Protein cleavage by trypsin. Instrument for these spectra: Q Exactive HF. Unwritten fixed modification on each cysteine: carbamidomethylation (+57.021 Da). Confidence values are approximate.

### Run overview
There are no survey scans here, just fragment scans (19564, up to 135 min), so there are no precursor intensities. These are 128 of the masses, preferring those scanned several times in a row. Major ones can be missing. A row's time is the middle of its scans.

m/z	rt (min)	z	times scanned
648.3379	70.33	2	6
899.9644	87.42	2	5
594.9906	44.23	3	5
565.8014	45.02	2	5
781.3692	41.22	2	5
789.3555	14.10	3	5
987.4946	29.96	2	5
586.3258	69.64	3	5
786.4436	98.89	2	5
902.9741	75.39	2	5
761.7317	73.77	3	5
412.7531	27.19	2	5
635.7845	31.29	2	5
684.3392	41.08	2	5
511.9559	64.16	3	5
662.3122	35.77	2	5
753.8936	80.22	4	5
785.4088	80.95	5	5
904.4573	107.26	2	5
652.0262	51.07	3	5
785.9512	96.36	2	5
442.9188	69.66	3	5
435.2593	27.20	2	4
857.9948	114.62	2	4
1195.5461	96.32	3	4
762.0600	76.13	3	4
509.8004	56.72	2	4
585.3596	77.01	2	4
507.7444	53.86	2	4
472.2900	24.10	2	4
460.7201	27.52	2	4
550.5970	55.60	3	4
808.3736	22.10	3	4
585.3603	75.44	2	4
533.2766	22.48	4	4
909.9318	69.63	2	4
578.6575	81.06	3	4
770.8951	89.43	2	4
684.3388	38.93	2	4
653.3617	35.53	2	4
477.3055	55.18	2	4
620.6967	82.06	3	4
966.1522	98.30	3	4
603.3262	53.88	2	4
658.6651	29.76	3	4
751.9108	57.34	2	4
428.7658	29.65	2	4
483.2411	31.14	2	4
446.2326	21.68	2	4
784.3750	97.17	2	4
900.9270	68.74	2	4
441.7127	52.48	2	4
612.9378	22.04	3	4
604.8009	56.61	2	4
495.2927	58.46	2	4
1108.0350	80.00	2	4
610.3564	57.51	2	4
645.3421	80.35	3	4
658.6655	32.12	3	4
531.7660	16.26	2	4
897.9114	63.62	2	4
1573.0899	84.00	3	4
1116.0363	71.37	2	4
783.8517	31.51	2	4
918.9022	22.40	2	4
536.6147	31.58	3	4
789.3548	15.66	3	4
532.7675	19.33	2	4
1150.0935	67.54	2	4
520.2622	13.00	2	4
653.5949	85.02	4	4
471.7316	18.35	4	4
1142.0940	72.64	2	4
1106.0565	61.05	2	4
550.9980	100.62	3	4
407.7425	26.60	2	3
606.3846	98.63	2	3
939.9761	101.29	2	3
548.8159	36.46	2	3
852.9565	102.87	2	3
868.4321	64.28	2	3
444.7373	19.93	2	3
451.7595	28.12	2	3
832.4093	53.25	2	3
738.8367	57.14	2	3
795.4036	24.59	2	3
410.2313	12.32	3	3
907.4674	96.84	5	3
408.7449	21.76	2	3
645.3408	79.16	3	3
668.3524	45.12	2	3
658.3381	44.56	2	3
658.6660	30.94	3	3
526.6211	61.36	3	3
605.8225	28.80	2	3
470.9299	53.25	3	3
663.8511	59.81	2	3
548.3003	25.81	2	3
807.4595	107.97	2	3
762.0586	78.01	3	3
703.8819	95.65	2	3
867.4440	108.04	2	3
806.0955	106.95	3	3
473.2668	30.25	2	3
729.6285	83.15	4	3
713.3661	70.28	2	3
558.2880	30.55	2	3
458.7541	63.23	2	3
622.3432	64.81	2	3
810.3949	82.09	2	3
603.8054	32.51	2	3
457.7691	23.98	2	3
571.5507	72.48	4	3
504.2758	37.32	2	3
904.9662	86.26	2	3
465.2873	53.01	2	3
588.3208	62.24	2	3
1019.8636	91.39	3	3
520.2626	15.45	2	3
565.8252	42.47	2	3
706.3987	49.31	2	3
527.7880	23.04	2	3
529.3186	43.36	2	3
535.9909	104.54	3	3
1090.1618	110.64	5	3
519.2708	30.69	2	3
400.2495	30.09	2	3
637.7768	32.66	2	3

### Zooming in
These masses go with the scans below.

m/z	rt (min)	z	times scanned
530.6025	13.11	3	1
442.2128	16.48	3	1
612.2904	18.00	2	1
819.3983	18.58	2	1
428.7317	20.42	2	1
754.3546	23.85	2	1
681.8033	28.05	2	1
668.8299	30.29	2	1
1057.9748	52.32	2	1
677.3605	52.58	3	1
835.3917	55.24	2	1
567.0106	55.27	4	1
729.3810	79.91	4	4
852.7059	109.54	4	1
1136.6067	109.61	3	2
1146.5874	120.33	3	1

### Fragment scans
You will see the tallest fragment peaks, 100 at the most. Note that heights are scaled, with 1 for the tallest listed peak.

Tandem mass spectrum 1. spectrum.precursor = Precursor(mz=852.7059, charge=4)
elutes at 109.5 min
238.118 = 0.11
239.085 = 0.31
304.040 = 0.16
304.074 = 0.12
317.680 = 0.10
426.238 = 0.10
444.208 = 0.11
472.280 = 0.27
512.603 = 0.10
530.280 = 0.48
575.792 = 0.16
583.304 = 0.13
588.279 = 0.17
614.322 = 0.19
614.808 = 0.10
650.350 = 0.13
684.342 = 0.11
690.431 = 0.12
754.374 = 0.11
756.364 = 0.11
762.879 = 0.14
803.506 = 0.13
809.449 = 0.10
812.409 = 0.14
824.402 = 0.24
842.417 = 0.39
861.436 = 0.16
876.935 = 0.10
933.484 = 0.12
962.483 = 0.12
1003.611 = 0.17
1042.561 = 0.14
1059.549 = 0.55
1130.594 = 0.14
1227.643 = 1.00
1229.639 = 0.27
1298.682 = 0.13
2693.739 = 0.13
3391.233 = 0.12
Assignments: 472.280 is y4; 861.436 is y7; 962.483 is y8; 1059.549 is y9; 530.280 is y9 2+; 1130.594 is y10; 1227.643 is y11; 614.322 is y11 2+; 1298.682 is y12; 684.342 is b6; 842.417 is b8; 762.879 is b15 2+; 812.409 is b16 2+; 583.304 is y5-NH3; 824.402 is b8-H2O; 575.792 is b12-H2O 2+; 754.374 is b15-NH3 2+; 876.935 is b17-H2O 2+; 933.484 is b18-H2O 2+; 426.238 is int. PGTAV; 588.279 is int. PTFNQ
Rank 1: LQSHFASAPGTAVQEVFLLLAPAPTFNQPVEK
Confidence in the match: 90%
Alternative assignments: none in contention

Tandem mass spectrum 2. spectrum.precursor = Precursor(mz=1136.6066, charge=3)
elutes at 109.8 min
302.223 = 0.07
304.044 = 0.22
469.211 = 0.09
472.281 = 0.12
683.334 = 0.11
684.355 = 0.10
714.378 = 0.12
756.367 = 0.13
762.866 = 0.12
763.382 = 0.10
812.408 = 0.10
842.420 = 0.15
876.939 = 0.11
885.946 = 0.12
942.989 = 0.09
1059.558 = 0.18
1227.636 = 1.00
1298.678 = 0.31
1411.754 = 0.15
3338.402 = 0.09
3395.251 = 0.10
Same neutral mass as scan 1, in a different charge state and at about the same time. The peaks in common include scan 1's b6, b8, b15 2+, b16 2+, y4, y9, y11 and y12.
Assignments: 472.281 is y4; 714.378 is y6; 1059.558 is y9; 1227.636 is y11; 1298.678 is y12; 1411.754 is y13; 684.355 is b6; 842.420 is b8; 762.866 is b15 2+; 812.408 is b16 2+; 885.946 is b17 2+; 876.939 is b17-H2O 2+
Rank 1: LQSHFASAPGTAVQEVFLLLAPAPTFNQPVEK
Confidence in the match: 90%
Alternative assignments: none in contention

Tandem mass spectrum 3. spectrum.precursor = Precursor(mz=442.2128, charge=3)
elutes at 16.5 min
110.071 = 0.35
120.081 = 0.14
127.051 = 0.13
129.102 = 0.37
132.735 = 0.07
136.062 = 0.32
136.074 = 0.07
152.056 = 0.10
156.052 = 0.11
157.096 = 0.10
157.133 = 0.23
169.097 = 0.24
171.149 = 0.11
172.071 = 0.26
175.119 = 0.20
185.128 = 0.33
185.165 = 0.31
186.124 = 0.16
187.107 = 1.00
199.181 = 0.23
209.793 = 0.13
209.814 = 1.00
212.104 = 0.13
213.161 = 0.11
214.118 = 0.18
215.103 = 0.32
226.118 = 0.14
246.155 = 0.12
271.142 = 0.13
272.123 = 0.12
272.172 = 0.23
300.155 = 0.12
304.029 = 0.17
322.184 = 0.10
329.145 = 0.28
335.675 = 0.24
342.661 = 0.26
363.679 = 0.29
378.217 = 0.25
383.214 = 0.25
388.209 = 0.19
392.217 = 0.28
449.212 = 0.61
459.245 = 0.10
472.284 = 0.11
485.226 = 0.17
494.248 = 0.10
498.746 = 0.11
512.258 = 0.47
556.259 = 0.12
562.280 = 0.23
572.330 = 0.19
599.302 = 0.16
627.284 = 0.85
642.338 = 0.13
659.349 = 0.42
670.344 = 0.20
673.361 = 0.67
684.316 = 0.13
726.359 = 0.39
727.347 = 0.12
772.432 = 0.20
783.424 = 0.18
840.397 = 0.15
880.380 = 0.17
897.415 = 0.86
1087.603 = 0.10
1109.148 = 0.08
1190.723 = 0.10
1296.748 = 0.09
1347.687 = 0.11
Assignments: 175.119 is y1; 246.155 is y2; 383.214 is y3; 512.258 is y4; 627.284 is y5; 363.679 is y6 2+; 840.397 is y7; 897.415 is y8; 449.212 is y8 2+; 498.746 is y9 2+; 556.259 is y10 2+; 214.118 is b3; 329.145 is b4; 494.248 is y4-H2O; 186.124 is a3; 271.142 is int. VGN; 272.123 is int. GVD; 110.071 is immonium H
Rank 1: GGVDVGNVDEHAR
Confidence in the match: 99%
Alternative assignments: none in contention

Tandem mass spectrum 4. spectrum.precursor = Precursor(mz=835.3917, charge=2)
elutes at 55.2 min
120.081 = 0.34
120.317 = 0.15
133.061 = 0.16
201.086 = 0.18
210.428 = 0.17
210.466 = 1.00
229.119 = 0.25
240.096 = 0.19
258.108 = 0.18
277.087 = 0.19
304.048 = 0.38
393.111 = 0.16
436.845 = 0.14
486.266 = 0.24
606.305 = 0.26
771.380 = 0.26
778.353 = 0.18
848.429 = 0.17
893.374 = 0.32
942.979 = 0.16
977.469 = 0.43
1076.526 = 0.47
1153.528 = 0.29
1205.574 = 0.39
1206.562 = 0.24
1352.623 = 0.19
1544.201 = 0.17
Assignments: 486.266 is b4; 848.429 is b7; 977.469 is b8; 1076.526 is b9; 1205.574 is b10; 1352.623 is b11; 201.086 is y2-H2O; 120.081 is immonium F
Rank 1: SRLEFSQEVEM[+15.9949]VEA
Confidence in the match: 90%
Alternative assignments: none in contention

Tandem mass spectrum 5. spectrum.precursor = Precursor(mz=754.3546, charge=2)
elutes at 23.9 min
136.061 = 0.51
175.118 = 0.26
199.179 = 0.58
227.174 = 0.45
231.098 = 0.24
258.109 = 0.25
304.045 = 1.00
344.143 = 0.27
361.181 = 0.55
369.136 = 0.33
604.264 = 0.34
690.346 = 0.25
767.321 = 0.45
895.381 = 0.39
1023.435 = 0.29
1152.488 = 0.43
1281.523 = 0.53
Assignments: 175.118 is y1; 361.181 is y3; 604.264 is y5; 767.321 is y6; 895.381 is y7; 1023.435 is y8; 1152.488 is y9; 1281.523 is y10; 227.174 is b2; 199.179 is a2
Rank 1: LLEEQQYQDGER
Confidence in the match: 99%
Alternative assignments: none in contention

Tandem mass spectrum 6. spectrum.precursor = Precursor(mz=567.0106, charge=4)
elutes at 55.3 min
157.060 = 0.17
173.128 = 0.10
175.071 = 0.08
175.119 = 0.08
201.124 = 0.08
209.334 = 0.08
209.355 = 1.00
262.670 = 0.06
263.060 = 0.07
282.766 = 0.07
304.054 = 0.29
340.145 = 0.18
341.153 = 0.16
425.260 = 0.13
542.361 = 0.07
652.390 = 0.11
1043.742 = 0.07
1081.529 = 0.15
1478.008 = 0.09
Assignments: 175.119 is y1; 425.260 is y3; 262.670 is y4 2+; 652.390 is y6; 1081.529 is y10; 175.071 is a2
Rank 1: SDEYFYEHIEANDGAVHLR
Confidence in the match: 90%
Alternative assignments: none in contention

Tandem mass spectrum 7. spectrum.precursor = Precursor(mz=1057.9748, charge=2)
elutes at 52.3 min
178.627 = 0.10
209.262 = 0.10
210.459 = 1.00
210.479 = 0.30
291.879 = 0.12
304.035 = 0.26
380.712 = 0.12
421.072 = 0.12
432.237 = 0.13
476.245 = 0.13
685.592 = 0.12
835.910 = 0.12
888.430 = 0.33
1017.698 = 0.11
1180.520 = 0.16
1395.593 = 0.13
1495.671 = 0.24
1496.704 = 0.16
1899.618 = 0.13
Assignments: 432.237 is y4; 888.430 is y8; 1180.520 is y10; 1495.671 is y13
Rank 1: CGSTTITDVYEPTEEGLDK
Confidence in the match: 60%
Alternative assignments: none in contention

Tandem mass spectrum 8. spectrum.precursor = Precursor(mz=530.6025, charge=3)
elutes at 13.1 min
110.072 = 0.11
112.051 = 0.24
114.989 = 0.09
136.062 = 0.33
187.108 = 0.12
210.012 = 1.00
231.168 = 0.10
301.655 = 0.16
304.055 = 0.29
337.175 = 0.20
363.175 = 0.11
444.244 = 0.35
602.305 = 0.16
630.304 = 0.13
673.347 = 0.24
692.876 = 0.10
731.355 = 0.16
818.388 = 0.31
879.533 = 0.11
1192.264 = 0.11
Assignments: 444.244 is y4; 630.304 is y6; 731.355 is y7; 818.388 is y8; 363.175 is b3; 602.305 is b6; 301.655 is b6 2+; 673.347 is b7; 337.175 is b7 2+; 187.108 is int. VS; 110.072 is immonium H
Rank 1: PQHPAAAVSTADPAEK
Confidence in the match: 90%
Alternative assignments: none in contention

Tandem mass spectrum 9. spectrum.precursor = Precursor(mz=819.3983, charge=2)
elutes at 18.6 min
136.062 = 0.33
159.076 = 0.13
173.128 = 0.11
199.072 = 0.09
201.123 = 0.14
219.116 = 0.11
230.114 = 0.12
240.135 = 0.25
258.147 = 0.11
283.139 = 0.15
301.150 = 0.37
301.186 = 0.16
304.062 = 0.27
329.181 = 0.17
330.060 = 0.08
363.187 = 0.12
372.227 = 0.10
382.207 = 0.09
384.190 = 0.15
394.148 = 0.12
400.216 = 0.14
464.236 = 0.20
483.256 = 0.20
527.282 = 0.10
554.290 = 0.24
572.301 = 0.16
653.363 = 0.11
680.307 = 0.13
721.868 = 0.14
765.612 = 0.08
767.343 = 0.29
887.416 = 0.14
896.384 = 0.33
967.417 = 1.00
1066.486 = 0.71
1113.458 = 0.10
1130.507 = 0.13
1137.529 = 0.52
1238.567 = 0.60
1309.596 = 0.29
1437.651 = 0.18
Assignments: 363.187 is y3; 464.236 is y4; 680.307 is y6; 767.343 is y7; 896.384 is y8; 967.417 is y9; 1066.486 is y10; 1137.529 is y11; 1238.567 is y12; 1309.596 is y13; 1437.651 is y15; 201.123 is b2; 258.147 is b3; 329.181 is b4; 400.216 is b5; 572.301 is b7; 240.135 is b3-H2O; 382.207 is b5-H2O; 483.256 is b6-H2O; 554.290 is b7-H2O; 653.363 is b8-H2O; 173.128 is a2; 301.186 is a4; 159.076 is int. TG; 230.114 is int. TGA; 301.150 is int. TGAA
Rank 1: VTGAATAVAESSETSEK
Confidence in the match: 99%
Alternative assignments: none in contention

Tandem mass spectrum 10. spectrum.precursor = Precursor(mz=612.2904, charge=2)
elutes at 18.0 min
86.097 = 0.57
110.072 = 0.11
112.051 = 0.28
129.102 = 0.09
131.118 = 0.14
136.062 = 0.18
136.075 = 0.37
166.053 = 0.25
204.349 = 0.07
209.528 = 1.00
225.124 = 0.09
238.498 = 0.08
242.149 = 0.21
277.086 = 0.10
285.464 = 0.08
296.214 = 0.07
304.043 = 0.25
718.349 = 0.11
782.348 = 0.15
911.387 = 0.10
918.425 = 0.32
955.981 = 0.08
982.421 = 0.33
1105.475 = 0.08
Assignments: 782.348 is y6; 911.387 is y7; 982.421 is y8; 242.149 is b2; 718.349 is y6-CH4SO; 225.124 is b2-NH3; 86.097 is immonium L/I; 136.075 is immonium Y
Rank 1: IQAEYEAM[+15.9949]PR
Confidence in the match: 90%
Alternative assignments: none in contention

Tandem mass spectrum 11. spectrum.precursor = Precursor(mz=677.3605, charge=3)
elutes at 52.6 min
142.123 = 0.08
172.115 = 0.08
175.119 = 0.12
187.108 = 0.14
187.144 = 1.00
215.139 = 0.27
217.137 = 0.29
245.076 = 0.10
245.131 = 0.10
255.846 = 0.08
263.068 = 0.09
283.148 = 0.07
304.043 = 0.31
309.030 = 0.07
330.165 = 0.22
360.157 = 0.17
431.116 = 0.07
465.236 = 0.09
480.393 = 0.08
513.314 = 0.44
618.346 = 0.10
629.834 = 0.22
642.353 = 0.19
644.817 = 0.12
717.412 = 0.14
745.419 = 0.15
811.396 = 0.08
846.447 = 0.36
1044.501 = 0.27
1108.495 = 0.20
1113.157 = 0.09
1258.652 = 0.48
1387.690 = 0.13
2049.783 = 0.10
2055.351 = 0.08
Assignments: no assignments
Rank 1: no confident match

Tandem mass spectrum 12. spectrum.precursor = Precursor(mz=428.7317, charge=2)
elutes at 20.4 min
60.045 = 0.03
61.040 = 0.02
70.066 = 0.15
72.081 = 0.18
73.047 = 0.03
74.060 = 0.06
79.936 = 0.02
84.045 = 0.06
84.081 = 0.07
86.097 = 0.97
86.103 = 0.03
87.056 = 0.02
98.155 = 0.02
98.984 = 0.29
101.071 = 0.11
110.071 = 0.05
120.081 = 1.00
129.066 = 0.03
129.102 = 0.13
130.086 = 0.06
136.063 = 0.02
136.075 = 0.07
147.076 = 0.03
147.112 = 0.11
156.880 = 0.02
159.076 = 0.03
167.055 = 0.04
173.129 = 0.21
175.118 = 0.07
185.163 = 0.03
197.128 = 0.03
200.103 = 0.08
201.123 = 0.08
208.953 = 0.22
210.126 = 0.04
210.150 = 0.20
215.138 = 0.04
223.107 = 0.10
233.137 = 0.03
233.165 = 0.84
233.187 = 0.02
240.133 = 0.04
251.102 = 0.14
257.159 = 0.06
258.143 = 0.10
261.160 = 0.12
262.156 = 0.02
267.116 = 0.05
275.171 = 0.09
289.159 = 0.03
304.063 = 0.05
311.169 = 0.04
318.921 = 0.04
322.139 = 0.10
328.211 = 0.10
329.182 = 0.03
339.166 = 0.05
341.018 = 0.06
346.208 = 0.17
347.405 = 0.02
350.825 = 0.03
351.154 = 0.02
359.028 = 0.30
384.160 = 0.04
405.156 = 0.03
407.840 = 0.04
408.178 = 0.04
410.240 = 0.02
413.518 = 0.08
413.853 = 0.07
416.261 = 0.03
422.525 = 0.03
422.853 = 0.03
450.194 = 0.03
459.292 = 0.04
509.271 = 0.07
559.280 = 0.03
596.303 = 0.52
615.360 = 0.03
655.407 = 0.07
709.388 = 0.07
Assignments: 147.112 is y1; 275.171 is y2; 346.208 is y3; 509.271 is y4; 596.303 is y5; 709.388 is y6; 261.160 is b2; 129.102 is y1-H2O; 130.086 is y1-NH3; 257.159 is y2-H2O; 258.143 is y2-NH3; 329.182 is y3-NH3; 233.165 is a2; 173.129 is int. IS-CO; 200.103 is int. AQ; 201.123 is int. IS; 223.107 is int. SY-CO; 251.102 is int. SY; 322.139 is int. SYA; 60.045 is immonium S; 84.045 is immonium Q-NH3; 84.081 is immonium K-NH3; 86.097 is immonium L/I; 101.071 is immonium Q; 120.081 is immonium F; 136.075 is immonium Y
Rank 1: FISYAQK
Confidence in the match: 99%
Alternative assignments: none in contention

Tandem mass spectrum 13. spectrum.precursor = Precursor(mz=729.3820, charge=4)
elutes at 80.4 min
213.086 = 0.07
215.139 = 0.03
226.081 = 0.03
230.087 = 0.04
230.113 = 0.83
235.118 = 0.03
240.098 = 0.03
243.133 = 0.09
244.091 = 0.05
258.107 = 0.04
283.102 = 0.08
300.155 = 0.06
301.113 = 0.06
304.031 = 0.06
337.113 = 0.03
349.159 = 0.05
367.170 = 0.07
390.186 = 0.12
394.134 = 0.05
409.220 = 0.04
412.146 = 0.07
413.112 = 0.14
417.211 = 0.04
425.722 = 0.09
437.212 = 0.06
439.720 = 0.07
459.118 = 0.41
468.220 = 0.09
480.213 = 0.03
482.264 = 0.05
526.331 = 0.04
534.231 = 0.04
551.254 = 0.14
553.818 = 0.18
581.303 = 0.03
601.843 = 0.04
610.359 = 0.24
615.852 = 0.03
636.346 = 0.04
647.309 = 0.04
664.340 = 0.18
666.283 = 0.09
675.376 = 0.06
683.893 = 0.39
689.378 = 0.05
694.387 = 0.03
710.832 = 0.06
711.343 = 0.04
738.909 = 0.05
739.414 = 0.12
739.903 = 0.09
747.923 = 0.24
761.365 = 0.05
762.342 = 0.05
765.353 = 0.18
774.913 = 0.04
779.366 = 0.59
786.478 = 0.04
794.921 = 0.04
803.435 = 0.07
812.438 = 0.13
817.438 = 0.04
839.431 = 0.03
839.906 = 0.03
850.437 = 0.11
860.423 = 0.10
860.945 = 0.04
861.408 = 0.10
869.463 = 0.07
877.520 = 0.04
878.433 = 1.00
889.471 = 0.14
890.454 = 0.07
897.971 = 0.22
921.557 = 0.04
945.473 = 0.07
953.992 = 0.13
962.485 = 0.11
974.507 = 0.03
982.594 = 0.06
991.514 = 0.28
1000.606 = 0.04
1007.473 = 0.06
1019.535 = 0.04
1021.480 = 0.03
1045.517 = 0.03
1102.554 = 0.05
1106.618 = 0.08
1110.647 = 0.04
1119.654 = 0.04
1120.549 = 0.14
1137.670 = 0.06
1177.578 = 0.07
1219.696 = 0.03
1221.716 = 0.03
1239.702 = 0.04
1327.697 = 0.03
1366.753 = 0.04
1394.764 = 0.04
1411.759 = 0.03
Assignments: no assignments
Rank 1: not identified

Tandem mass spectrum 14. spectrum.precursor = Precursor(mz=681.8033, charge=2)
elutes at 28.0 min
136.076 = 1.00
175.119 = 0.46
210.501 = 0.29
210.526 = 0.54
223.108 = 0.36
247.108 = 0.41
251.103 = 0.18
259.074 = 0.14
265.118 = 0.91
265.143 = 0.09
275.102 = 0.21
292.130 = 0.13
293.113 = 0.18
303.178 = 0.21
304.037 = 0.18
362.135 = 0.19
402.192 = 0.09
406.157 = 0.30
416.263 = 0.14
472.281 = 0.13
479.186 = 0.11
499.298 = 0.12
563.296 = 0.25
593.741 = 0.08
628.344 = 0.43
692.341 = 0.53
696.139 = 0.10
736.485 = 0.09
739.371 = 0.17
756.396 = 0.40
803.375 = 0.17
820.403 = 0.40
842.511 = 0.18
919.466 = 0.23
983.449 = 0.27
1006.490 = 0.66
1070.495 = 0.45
Assignments: 175.119 is y1; 303.178 is y2; 416.263 is y3; 563.296 is y4; 692.341 is y5; 820.403 is y6; 1070.495 is y8; 293.113 is b2; 499.298 is y4-CH4SO; 628.344 is y5-CH4SO; 756.396 is y6-CH4SO; 803.375 is y6-NH3; 402.192 is y6-NH3 2+; 919.466 is y7-CH4SO; 1006.490 is y8-CH4SO; 275.102 is b2-H2O; 362.135 is b3-H2O; 265.118 is a2; 223.108 is int. YS-CO; 251.103 is int. YS; 292.130 is int. YQ; 136.076 is immonium Y
Rank 1: EYSYQEM[+15.9949]LQR
Confidence in the match: 99%
Alternative assignments: none in contention

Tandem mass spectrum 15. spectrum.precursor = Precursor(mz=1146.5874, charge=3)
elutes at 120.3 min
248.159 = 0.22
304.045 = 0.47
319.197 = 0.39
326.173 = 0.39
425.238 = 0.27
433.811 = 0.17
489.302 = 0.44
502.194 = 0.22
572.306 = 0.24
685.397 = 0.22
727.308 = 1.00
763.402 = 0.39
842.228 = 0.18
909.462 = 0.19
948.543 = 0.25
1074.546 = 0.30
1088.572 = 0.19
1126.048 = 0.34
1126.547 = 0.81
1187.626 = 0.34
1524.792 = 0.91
Assignments: 248.159 is y2; 319.197 is y3; 489.302 is y5; 948.543 is y9; 1524.792 is y15; 1126.048 is y23 2+; 1074.546 is b10; 1187.626 is b11; 909.462 is b9-H2O; 425.238 is int. PIDV; 502.194 is int. PTGMD; 572.306 is int. PIDVF; 1126.547 is y23 2+ isotope
Rank 1: QGVFAPIDVFIPAGPTGMDPGSTSFFQALGIATK
Confidence in the match: 60%
Alternative assignments: none in contention

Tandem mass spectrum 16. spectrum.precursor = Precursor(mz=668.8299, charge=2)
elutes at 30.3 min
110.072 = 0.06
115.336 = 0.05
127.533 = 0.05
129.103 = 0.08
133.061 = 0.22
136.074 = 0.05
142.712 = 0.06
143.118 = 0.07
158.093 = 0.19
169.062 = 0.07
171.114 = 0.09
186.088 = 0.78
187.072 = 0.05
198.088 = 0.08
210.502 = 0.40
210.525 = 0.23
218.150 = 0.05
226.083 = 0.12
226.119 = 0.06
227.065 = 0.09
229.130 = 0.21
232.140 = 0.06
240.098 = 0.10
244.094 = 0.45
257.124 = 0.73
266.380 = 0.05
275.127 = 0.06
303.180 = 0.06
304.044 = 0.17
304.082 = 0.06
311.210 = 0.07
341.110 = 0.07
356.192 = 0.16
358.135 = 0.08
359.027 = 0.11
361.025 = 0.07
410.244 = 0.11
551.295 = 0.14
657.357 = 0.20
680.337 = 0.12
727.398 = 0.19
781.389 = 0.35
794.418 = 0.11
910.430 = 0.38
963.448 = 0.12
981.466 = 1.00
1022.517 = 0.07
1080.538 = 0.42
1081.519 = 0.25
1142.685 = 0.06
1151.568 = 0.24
Assignments: 232.140 is y2; 303.180 is y3; 551.295 is y5; 680.337 is y6; 781.389 is y7; 910.430 is y8; 981.466 is y9; 1080.538 is y10; 1151.568 is y11; 186.088 is b2; 257.124 is b3; 356.192 is b4; 963.448 is y9-H2O; 169.062 is b2-NH3; 240.098 is b3-NH3; 158.093 is a2; 229.130 is a3; 143.118 is int. AV-CO; 171.114 is int. AV
Rank 1: NAAVAETETFAGR
Confidence in the match: 99%
Alternative assignments: none in contention

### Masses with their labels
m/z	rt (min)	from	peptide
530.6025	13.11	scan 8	PQHPAAAVSTADPAEK
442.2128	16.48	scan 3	GGVDVGNVDEHAR
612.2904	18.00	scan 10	IQAEYEAM[+15.9949]PR
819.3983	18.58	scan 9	VTGAATAVAESSETSEK
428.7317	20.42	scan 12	FISYAQK
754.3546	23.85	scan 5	LLEEQQYQDGER
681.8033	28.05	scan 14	EYSYQEM[+15.9949]LQR
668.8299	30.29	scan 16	NAAVAETETFAGR
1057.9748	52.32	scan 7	CGSTTITDVYEPTEEGLDK (uncertain)
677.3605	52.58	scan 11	unknown
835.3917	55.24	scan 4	SRLEFSQEVEM[+15.9949]VEA
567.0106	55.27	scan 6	SDEYFYEHIEANDGAVHLR
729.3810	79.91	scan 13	unknown
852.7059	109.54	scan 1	LQSHFASAPGTAVQEVFLLLAPAPTFNQPVEK
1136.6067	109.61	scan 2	LQSHFASAPGTAVQEVFLLLAPAPTFNQPVEK
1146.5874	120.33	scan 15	QGVFAPIDVFIPAGPTGMDPGSTSFFQALGIATK (uncertain)